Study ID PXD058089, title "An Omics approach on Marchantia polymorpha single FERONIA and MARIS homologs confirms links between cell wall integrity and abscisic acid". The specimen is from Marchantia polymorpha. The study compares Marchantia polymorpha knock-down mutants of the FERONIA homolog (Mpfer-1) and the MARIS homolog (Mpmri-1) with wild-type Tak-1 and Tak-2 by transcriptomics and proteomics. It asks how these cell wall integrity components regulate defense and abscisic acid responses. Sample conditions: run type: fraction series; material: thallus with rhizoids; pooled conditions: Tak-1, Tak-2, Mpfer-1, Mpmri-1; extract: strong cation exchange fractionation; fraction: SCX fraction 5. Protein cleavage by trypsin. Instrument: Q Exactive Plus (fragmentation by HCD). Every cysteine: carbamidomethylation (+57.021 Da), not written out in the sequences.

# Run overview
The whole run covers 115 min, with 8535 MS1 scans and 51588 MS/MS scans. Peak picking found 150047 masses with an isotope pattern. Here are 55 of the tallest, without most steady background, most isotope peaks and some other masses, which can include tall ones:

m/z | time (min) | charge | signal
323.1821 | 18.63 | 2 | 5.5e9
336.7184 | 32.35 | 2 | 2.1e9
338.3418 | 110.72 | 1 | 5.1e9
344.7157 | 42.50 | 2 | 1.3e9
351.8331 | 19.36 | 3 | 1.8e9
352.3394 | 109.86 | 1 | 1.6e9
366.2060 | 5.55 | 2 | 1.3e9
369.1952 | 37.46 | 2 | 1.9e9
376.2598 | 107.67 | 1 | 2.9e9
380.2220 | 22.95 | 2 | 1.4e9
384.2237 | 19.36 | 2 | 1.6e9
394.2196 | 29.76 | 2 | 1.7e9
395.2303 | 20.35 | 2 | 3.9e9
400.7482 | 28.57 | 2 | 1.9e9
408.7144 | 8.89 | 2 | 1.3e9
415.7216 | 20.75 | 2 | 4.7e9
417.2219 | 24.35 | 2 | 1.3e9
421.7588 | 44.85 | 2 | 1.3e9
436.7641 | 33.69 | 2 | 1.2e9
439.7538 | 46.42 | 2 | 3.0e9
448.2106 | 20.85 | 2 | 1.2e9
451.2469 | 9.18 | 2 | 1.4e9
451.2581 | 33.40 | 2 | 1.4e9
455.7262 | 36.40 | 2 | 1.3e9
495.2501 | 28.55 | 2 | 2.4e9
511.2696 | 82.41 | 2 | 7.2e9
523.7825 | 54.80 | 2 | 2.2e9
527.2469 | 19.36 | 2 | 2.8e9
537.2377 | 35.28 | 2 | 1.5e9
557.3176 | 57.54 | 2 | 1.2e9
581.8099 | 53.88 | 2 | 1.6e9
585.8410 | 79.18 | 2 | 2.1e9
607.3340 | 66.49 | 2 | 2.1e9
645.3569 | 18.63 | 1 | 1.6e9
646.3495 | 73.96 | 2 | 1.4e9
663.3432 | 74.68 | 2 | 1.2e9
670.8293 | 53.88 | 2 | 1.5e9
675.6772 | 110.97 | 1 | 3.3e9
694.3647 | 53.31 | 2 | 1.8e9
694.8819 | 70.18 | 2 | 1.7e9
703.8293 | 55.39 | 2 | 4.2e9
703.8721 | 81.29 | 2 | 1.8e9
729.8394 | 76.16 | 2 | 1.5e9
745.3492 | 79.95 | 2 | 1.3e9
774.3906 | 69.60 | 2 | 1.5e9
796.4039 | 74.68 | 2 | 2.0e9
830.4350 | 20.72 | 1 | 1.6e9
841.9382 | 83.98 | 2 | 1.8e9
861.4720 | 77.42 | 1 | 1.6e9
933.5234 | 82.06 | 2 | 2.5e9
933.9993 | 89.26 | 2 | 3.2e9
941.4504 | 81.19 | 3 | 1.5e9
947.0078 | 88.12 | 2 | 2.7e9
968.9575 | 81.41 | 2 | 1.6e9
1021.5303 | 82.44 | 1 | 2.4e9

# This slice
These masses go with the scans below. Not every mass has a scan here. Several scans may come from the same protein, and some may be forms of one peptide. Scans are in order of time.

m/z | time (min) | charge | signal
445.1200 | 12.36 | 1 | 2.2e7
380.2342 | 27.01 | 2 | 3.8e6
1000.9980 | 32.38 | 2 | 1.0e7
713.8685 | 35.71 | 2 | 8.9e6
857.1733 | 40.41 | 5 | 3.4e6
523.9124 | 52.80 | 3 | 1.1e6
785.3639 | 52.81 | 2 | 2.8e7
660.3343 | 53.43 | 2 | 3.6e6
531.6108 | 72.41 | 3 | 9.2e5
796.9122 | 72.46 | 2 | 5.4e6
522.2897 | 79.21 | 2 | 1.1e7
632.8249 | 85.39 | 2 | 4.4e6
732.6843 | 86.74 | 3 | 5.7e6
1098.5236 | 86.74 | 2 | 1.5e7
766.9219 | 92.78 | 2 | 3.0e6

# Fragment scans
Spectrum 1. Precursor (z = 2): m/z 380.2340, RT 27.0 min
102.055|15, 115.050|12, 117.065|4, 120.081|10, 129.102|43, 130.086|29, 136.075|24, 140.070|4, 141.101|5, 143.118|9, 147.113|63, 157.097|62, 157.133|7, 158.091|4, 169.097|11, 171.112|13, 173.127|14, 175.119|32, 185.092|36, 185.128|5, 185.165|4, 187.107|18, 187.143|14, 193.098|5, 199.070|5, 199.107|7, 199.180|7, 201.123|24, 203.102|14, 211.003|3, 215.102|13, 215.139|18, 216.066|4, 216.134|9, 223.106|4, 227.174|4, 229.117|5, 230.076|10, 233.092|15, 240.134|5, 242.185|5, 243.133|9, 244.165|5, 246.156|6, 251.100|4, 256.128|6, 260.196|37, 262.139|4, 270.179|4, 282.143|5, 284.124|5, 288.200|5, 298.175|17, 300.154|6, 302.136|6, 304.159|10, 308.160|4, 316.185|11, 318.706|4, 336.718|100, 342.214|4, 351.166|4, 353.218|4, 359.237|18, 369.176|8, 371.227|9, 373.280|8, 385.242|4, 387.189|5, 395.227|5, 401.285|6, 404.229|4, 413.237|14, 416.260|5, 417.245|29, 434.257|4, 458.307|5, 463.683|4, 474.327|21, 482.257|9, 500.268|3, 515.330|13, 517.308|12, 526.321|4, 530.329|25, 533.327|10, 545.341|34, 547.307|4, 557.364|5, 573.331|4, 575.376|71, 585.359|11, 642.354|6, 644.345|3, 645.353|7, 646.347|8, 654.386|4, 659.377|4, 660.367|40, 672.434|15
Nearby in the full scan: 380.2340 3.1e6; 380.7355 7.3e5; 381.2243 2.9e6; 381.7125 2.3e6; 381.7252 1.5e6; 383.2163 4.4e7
Putative peptide: SPTTIIK - 0.99
Protein: TFIIS central domain-containing protein (AXG93_2035s1080, A0A176VPZ9)
Fragment assignments:
- 129.102: y1-H2O
- 130.086: y1-NH3
- 147.113: y1
- 157.097: a2
- 185.092: b2
- 242.185: y2-H2O
- 260.196: y2
- 282.143: internal PTT-H2O
- 298.175: internal TTI-H2O
- 300.154: internal PTT
- 316.185: internal TTI
- 336.718: y6 2+
- 369.176: b4-H2O
- 371.227: precursor-H2O 2+
- 373.280: y3
- 387.189: b4
- 413.237: internal PTTI
- 474.327: y4
- 482.257: b5-H2O
- 500.268: b5
- 526.321: internal PTTII
- 557.364: y5-H2O
- 575.376: y5
- 672.434: y6

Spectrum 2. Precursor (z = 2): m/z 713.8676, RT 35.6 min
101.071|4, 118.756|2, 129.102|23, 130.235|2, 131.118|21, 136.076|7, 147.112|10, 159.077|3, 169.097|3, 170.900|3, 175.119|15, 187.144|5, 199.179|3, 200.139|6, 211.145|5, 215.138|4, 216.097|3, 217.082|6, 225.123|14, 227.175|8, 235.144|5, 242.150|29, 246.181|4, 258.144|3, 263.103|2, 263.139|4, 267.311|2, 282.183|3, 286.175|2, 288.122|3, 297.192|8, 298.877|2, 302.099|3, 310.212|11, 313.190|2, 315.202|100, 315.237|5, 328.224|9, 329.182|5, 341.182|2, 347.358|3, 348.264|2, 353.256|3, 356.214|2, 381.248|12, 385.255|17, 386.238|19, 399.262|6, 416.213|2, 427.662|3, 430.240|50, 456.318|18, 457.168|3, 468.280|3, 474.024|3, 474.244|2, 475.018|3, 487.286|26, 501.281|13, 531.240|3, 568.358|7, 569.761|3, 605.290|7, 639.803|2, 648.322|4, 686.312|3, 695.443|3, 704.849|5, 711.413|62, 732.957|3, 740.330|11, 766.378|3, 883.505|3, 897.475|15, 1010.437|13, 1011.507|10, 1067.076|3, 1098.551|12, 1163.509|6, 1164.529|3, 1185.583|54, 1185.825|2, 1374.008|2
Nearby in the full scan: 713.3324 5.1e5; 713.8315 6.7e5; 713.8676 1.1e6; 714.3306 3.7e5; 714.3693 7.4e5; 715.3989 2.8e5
Putative peptide: LQSSNGEPLAPGTR - 0.99
Protein: GH10 domain-containing protein (Mp_6g05510, A0AAF6BNU0)
Fragment assignments:
- 101.071: immonium Q
- 175.119: y1
- 225.123: b2-NH3
- 242.150: b2
- 282.183: internal PLA
- 329.182: b3
- 356.214: y7 2+
- 416.213: b4
- 430.240: y4
- 501.281: y5
- 648.322: y13-H2O 2+
- 711.413: y7
- 897.475: y9
- 1098.551: y11
- 1185.583: y12

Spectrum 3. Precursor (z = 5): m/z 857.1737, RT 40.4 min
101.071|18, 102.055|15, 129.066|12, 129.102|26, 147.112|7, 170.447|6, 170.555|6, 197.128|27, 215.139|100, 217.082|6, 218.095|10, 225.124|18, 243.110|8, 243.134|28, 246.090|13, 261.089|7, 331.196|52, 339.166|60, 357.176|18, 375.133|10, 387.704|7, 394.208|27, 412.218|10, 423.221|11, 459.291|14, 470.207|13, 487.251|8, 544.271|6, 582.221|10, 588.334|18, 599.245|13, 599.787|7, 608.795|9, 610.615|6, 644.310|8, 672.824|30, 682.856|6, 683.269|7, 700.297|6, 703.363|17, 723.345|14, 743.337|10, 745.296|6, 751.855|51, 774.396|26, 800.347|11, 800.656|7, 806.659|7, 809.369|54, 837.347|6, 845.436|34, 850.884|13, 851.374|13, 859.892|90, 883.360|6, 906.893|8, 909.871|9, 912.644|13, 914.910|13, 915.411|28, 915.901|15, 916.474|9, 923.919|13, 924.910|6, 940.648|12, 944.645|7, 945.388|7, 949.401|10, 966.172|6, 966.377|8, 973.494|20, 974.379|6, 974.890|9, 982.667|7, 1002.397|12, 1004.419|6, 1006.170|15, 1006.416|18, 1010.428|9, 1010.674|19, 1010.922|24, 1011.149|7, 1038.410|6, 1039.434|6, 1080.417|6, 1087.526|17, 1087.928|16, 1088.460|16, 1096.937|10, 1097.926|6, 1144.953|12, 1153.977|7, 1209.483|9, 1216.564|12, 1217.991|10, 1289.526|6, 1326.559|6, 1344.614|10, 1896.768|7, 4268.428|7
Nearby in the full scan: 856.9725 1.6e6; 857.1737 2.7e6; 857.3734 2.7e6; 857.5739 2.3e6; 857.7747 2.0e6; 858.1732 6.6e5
Putative peptide: no confident match

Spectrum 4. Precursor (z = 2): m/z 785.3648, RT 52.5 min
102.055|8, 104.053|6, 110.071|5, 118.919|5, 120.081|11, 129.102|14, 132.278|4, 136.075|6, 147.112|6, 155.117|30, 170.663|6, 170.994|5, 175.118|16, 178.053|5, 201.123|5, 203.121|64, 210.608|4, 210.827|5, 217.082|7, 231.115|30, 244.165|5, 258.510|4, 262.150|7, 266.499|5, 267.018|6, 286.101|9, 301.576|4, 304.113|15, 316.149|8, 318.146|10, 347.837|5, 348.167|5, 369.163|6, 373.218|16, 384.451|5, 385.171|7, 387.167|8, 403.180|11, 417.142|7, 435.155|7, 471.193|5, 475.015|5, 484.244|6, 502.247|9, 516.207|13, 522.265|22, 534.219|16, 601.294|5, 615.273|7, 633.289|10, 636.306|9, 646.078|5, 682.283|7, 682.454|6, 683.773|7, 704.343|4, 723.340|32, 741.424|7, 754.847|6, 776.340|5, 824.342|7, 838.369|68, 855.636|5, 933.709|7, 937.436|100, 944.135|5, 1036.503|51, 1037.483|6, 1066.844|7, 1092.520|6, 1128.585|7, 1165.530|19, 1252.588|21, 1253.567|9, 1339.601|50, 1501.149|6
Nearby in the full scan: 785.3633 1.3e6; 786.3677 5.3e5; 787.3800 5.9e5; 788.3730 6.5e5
Putative peptide: VMSSEVVDSNPYSR - 0.99
Protein: Ubiquitin-like modifier-activating enzyme 5 (Mp_7g13840, A0AAF6BZB5)
Fragment assignments:
- 102.055: immonium E
- 104.053: immonium M
- 136.075: immonium Y
- 175.118: y1
- 203.121: a2
- 217.082: internal SE
- 231.115: b2
- 262.150: y2
- 286.101: internal SSE-H2O
- 304.113: internal SSE
- 316.149: internal SEV
- 318.146: b3
- 387.167: b4-H2O
- 403.180: internal SSEV
- 435.155: internal MSSE
- 516.207: b5-H2O
- 522.265: y4
- 534.219: b5
- 615.273: b6-H2O
- 633.289: b6
- 636.306: y5
- 723.340: y6
- 838.369: y7
- 937.436: y8
- 1036.503: y9
- 1165.530: y10
- 1252.588: y11
- 1339.601: y12

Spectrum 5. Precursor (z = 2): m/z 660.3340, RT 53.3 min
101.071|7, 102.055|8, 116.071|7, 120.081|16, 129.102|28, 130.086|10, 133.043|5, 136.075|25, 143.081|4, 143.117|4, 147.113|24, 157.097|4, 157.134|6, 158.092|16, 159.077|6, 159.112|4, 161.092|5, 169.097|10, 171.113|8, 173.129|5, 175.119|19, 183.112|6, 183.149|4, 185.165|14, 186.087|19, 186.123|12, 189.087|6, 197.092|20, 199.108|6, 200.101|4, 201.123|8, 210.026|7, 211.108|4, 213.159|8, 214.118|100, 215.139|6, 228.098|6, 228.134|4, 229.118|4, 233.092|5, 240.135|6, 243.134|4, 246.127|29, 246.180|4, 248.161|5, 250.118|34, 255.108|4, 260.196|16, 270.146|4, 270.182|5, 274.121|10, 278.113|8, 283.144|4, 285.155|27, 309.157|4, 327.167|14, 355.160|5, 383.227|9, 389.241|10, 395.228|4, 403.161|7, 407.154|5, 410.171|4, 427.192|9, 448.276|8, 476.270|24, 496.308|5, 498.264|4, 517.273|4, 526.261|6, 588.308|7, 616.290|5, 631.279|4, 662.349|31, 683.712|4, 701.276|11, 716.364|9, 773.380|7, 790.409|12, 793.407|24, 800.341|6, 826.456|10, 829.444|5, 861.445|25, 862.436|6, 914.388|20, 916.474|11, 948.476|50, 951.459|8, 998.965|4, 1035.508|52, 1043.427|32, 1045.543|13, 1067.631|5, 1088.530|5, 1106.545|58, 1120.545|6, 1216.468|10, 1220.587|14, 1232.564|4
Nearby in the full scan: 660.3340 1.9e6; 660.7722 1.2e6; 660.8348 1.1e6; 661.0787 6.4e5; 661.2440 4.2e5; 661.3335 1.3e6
Putative peptide: VNASSAQWSELK - 0.99
Protein: GH10 domain-containing protein (Mp_6g05510, A0AAF6BNU0)
Fragment assignments:
- 101.071: immonium Q
- 102.055: immonium E
- 129.102: y1-H2O
- 130.086: y1-NH3
- 147.113: y1
- 158.092: internal NA-CO
- 159.077: internal AS
- 186.087: internal NA
- 186.123: a2
- 197.092: b2-NH3
- 200.101: internal AQ
- 214.118: b2
- 215.139: internal EL-CO
- 243.134: internal EL
- 260.196: y2
- 285.155: b3
- 355.160: b4-NH3
- 389.241: y3
- 403.161: internal WSE
- 476.270: y4
- 662.349: y5
- 773.380: y6-NH3
- 790.409: y6
- 861.445: y7
- 948.476: y8
- 1035.508: y9
- 1088.530: y10-H2O
- 1106.545: y10
- 1220.587: y11

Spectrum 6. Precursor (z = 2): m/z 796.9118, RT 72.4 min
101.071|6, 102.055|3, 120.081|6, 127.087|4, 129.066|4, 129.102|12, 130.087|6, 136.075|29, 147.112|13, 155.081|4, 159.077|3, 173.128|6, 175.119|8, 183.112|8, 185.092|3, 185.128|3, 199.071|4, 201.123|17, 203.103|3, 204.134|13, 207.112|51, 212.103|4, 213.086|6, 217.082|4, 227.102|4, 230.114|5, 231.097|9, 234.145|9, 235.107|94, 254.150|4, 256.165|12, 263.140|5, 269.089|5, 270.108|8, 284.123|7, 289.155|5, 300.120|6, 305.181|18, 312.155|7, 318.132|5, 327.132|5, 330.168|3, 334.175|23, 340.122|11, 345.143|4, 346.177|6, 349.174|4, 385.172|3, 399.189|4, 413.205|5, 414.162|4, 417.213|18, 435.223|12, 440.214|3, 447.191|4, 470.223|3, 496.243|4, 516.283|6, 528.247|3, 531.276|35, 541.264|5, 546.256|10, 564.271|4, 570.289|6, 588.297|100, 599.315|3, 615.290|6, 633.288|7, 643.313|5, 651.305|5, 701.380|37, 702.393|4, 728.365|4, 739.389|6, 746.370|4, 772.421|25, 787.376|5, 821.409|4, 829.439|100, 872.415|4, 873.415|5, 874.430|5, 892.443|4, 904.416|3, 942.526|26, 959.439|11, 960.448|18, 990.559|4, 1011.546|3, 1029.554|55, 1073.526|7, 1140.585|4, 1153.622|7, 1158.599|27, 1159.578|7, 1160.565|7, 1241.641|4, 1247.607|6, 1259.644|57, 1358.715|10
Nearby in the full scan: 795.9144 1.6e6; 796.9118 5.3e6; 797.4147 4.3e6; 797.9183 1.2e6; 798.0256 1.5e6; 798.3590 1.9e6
Putative peptide: AYVTESLGAIGPETGK - 0.99
Protein: GH10 domain-containing protein (Mp_6g05510, A0AAF6BNU0)
Fragment assignments:
- 101.071: internal GA-CO
- 102.055: immonium E
- 127.087: internal GP-CO
- 129.066: internal GA
- 129.102: y1-H2O
- 130.087: y1-NH3
- 136.075: immonium Y
- 147.112: y1
- 155.081: internal GP
- 159.077: internal TG
- 173.128: internal VT-CO
- 183.112: internal VT-H2O
- 185.128: internal AI
- 199.071: internal ES-H2O
- 201.123: internal VT
- 203.103: internal TE-CO
- 204.134: y2
- 207.112: a2
- 213.086: internal TE-H2O
- 217.082: internal ES
- 227.102: internal PE
- 231.097: internal TE
- 235.107: b2
- 263.140: internal YV
- 284.123: internal GPE
- 300.120: internal TES-H2O
- 305.181: y3
- 312.155: internal VTE-H2O
- 318.132: internal TES
- 330.168: internal VTE
- 334.175: b3
- 385.172: internal GPET
- 417.213: b4-H2O
- 435.223: b4
- 531.276: y5
- 546.256: b5-H2O
- 564.271: b5
- 570.289: y6-H2O
- 588.297: y6
- 633.288: b6-H2O
- 701.380: y7
- 746.370: b7-H2O
- 772.421: y8
- 821.409: b8
- 829.439: y9
- 874.430: b9-H2O
- 892.443: b9
- 942.526: y10
- 1011.546: y11-H2O
- 1029.554: y11
- 1140.585: y12-H2O
- 1158.599: y12
- 1241.641: y13-H2O
- 1259.644: y13
- 1358.715: y14

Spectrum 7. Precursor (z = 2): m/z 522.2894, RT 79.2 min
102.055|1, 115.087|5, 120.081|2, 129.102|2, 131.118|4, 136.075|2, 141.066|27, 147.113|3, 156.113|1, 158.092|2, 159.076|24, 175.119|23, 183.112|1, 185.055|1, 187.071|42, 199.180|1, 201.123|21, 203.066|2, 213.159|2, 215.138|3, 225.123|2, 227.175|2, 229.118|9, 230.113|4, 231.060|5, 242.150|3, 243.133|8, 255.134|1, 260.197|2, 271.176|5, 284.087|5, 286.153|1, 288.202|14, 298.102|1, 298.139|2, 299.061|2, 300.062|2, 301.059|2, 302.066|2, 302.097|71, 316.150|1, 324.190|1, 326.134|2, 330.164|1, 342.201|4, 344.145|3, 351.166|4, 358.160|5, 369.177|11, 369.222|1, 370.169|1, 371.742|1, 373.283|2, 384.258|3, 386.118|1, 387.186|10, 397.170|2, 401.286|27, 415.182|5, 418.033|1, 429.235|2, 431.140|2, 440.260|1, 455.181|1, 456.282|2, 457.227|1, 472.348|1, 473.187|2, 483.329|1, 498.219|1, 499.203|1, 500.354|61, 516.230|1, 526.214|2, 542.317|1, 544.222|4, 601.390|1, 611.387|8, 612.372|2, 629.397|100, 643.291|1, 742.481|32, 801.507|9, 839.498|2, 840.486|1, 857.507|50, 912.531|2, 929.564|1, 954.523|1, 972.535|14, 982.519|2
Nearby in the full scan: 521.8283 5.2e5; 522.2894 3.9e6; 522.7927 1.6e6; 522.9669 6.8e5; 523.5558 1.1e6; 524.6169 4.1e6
Putative peptide: ADDLEVLLR - 0.99
Protein: GH10 domain-containing protein (Mp_6g05510, A0AAF6BNU0)
Fragment assignments:
- 102.055: immonium E
- 158.092: y1-NH3
- 159.076: a2
- 175.119: y1
- 187.071: b2
- 199.180: internal LL-CO
- 201.123: internal DL-CO
- 203.066: internal DD-CO
- 213.159: internal VL
- 215.138: internal LE-CO
- 225.123: internal LE-H2O
- 227.175: internal LL
- 229.118: internal DL
- 231.060: internal DD
- 243.133: internal LE
- 271.176: y2-NH3
- 284.087: b3-H2O
- 288.202: y2
- 302.097: b3
- 324.190: internal LEV-H2O
- 342.201: internal LEV
- 344.145: internal DDL
- 358.160: internal DLE
- 371.742: y6 2+
- 384.258: y3-NH3
- 387.186: a4
- 397.170: b4-H2O
- 401.286: y3
- 415.182: b4
- 457.227: internal DLEV
- 473.187: internal DDLE
- 483.329: y4-NH3
- 500.354: y4
- 516.230: a5
- 526.214: b5-H2O
- 544.222: b5
- 611.387: y5-H2O
- 612.372: y5-NH3
- 629.397: y5
- 643.291: b6
- 742.481: y6
- 839.498: y7-H2O
- 840.486: y7-NH3
- 857.507: y7
- 954.523: y8-H2O
- 972.535: y8

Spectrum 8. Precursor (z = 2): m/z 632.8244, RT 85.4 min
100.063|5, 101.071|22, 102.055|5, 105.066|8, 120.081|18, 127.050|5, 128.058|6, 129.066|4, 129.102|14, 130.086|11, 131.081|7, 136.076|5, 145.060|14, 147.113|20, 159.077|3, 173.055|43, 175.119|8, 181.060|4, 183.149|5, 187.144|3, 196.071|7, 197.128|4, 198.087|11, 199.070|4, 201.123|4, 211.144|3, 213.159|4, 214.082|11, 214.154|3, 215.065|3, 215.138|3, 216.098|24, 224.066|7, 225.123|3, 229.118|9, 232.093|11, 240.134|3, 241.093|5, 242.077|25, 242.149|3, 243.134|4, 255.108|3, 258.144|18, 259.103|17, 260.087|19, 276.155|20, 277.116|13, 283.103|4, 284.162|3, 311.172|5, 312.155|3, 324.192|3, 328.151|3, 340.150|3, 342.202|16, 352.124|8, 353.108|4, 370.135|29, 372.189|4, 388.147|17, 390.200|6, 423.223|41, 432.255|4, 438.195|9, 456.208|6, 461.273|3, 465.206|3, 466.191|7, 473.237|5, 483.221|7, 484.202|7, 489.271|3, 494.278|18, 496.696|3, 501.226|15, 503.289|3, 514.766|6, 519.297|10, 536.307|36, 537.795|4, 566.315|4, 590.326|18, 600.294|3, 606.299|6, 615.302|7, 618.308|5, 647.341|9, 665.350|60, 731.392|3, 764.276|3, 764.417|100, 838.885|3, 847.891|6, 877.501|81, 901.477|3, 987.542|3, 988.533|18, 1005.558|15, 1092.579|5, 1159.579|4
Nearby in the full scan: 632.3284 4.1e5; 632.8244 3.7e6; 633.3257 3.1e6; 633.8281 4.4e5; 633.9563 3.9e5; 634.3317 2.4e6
Putative peptide: DGSQLVELFEK - 0.99
Protein: TFIIS central domain-containing protein (AXG93_2035s1080, A0A176VPZ9)
Fragment assignments:
- 101.071: immonium Q
- 102.055: immonium E
- 120.081: immonium F
- 129.102: y1-H2O
- 130.086: y1-NH3
- 145.060: a2
- 147.113: y1
- 173.055: b2
- 198.087: internal SQ-H2O
- 201.123: internal VE-CO
- 213.159: internal LV
- 214.154: internal QL-CO
- 215.138: internal EL-CO
- 216.098: internal SQ
- 225.123: internal EL-H2O
- 229.118: internal VE
- 232.093: a3
- 242.077: b3-H2O
- 242.149: internal QL
- 243.134: internal EL
- 258.144: y2-H2O
- 260.087: b3
- 276.155: y2
- 277.116: internal FE
- 324.192: internal LVE-H2O
- 342.202: internal LVE
- 370.135: b4-H2O
- 372.189: internal ELF-H2O
- 388.147: b4
- 390.200: internal ELF
- 423.223: y3
- 473.237: a5
- 483.221: b5-H2O
- 484.202: b5-NH3
- 489.271: internal VELF
- 494.278: y8-H2O 2+
- 501.226: b5
- 536.307: y4
- 537.795: y9-H2O 2+
- 600.294: b6
- 647.341: y5-H2O
- 665.350: y5
- 764.417: y6
- 877.501: y7
- 987.542: y8-H2O
- 988.533: y8-NH3
- 1005.558: y8

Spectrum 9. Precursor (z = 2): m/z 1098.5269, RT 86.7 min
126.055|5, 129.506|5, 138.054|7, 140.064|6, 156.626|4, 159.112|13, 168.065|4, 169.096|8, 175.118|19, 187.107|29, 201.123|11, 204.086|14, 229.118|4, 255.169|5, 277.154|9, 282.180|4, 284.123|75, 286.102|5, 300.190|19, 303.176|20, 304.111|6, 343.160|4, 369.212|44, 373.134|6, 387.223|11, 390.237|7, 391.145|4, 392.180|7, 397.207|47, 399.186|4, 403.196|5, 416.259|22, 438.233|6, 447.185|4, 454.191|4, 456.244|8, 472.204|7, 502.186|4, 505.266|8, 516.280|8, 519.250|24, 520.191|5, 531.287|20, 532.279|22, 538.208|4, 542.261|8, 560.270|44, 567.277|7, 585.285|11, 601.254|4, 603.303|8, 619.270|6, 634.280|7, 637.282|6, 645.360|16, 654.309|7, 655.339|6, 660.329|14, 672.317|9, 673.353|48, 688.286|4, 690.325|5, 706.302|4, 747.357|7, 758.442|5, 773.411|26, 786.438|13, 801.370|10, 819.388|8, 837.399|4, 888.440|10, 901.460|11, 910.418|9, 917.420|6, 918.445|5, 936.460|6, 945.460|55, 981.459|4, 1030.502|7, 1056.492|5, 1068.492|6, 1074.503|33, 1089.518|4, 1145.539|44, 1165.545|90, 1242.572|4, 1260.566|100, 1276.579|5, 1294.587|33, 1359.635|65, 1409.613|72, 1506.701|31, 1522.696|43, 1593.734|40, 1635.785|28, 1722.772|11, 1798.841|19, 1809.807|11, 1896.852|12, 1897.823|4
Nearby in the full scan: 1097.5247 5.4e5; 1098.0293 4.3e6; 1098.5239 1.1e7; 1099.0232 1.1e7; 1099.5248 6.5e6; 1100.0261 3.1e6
Putative peptide: SVISSESFVDAEGDLEDLQR - 0.90
Protein: Ubiquitin-like modifier-activating enzyme 5 (Mp_7g13840, A0AAF6BZB5)
Fragment assignments:
- 159.112: a2
- 169.096: b2-H2O
- 175.118: y1
- 187.107: b2
- 201.123: internal IS
- 229.118: internal DL
- 282.180: b3-H2O
- 286.102: internal SSE-H2O
- 300.190: b3
- 303.176: y2
- 304.111: internal SSE
- 369.212: b4-H2O
- 373.134: internal DAEG
- 387.223: b4
- 391.145: internal SSES
- 416.259: y3
- 456.244: b5-H2O
- 531.287: y4
- 585.285: b6-H2O
- 603.303: b6
- 660.329: y5
- 672.317: b7-H2O
- 690.325: b7
- 773.411: y6
- 819.388: b8-H2O
- 837.399: b8
- 888.440: y7
- 918.445: b9-H2O
- 936.460: b9
- 945.460: y8
- 1056.492: y9-H2O
- 1074.503: y9
- 1089.518: precursor-H2O 2+
- 1145.539: y10
- 1260.566: y11
- 1359.635: y12
- 1506.701: y13
- 1593.734: y14
- 1722.772: y15
- 1809.807: y16
- 1896.852: y17

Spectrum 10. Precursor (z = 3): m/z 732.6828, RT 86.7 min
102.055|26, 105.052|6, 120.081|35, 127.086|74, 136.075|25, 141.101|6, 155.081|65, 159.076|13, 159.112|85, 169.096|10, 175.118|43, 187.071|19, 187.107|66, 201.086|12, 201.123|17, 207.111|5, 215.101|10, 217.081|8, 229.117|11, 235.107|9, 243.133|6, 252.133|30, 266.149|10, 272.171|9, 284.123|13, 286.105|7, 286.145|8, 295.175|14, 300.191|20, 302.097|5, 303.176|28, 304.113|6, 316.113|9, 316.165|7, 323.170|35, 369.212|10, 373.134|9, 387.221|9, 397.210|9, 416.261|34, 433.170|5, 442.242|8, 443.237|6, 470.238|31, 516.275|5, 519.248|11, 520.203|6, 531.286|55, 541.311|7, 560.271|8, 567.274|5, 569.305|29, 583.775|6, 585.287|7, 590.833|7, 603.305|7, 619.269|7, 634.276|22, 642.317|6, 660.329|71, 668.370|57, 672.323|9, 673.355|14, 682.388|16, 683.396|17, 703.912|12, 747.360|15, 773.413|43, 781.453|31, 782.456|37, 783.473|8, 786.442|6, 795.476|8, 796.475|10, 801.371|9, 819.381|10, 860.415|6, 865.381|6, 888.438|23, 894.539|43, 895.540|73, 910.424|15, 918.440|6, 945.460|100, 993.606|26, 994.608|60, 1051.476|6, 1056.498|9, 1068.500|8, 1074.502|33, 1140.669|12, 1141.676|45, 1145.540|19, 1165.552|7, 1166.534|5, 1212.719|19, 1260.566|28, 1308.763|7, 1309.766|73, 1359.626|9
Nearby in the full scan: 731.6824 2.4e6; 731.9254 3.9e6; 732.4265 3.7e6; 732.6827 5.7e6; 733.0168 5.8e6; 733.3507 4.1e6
Same neutral mass as scan 9, in a different charge state and at about the same time. The peaks in common include scan 9's y5, y6, y7, y8, y9, y10, y11 and y12.
Putative peptide: SVISSESFVDAEGDLEDLQR - 0.99
Protein: Ubiquitin-like modifier-activating enzyme 5 (Mp_7g13840, A0AAF6BZB5)
Fragment assignments:
- 102.055: immonium E
- 120.081: immonium F
- 159.112: a2
- 169.096: b2-H2O
- 175.118: y1
- 187.107: b2
- 266.149: y4 2+
- 300.191: b3
- 302.097: internal EGD
- 303.176: y2
- 304.113: internal SSE
- 316.113: internal DAE
- 369.212: b4-H2O
- 373.134: internal DAEG
- 387.221: b4
- 416.261: y3
- 531.286: y4
- 585.287: b6-H2O
- 642.317: y5-H2O
- 660.329: y5
- 672.323: b7-H2O
- 773.413: y6
- 819.381: b8-H2O
- 888.438: y7
- 945.460: y8
- 1056.498: y9-H2O
- 1074.502: y9
- 1145.540: y10
- 1260.566: y11
- 1359.626: y12
Probably co-isolated: GPPAFVIIPEAVPR, charge 2, m/z 731.93; its peaks: b2 155.081, b3 252.133, y2 272.171, b4 323.170, b5 470.238, b6 569.305, y6 668.370, b7 682.388, y7 781.453, b8 795.476, y8 894.539, y9 993.606, y10 1140.669, y12 1308.763

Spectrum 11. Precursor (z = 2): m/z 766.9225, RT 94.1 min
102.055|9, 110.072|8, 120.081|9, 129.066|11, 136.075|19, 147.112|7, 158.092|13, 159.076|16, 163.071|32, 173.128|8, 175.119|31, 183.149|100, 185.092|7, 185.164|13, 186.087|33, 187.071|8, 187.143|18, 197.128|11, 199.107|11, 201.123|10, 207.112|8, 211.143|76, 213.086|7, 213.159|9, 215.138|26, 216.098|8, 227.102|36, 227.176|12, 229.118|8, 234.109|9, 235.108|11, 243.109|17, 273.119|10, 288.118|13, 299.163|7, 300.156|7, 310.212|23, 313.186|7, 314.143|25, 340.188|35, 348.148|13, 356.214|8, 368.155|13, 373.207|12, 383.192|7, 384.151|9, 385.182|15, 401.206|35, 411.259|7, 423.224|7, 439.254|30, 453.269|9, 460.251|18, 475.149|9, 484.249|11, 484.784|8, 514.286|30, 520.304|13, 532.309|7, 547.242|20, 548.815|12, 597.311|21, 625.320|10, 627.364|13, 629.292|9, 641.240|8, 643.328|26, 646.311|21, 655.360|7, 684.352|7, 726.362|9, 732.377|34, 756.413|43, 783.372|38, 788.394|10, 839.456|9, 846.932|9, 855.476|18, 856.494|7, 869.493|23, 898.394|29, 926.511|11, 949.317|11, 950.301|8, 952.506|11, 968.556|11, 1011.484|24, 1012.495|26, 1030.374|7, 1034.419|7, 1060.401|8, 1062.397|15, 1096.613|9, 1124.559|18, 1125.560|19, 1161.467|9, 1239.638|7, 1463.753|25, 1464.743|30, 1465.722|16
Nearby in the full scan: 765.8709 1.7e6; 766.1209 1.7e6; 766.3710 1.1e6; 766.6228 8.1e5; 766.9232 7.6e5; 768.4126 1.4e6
Putative peptide: unidentified

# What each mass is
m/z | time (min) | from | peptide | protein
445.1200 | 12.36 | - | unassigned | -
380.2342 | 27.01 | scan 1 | SPTTIIK | TFIIS central domain-containing protein (A0A176VPZ9)
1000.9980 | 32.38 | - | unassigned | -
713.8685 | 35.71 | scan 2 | LQSSNGEPLAPGTR | GH10 domain-containing protein (A0AAF6BNU0)
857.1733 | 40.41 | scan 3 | unassigned | -
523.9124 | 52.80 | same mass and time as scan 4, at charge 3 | VMSSEVVDSNPYSR | Ubiquitin-like modifier-activating enzyme 5 (A0AAF6BZB5)
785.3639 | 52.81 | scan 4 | VMSSEVVDSNPYSR | Ubiquitin-like modifier-activating enzyme 5 (A0AAF6BZB5)
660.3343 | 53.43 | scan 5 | VNASSAQWSELK | GH10 domain-containing protein (A0AAF6BNU0)
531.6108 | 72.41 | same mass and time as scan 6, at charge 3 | AYVTESLGAIGPETGK | GH10 domain-containing protein (A0AAF6BNU0)
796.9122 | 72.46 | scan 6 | AYVTESLGAIGPETGK | GH10 domain-containing protein (A0AAF6BNU0)
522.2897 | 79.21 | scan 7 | ADDLEVLLR | GH10 domain-containing protein (A0AAF6BNU0)
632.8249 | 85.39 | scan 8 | DGSQLVELFEK | TFIIS central domain-containing protein (A0A176VPZ9)
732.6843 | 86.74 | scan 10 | SVISSESFVDAEGDLEDLQR | Ubiquitin-like modifier-activating enzyme 5 (A0AAF6BZB5)
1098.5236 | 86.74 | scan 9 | SVISSESFVDAEGDLEDLQR | Ubiquitin-like modifier-activating enzyme 5 (A0AAF6BZB5)
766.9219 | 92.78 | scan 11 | unassigned | -

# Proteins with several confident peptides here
- Scans 1 and 8: 2 peptides of TFIIS central domain-containing protein (AXG93_2035s1080, A0A176VPZ9). These scans cover residues 7-17 and 205-211 of its 434 residues.
- Scans 2, 5, 6 and 7: 4 peptides of GH10 domain-containing protein (Mp_6g05510, A0AAF6BNU0). These scans cover residues 251-266, 334-345, 584-597 and 836-844 of its 944 residues.
- Scans 4, 9 and 10: 2 peptides of Ubiquitin-like modifier-activating enzyme 5 (Mp_7g13840, A0AAF6BZB5). These scans cover residues 21-34 and 378-397 of its 405 residues.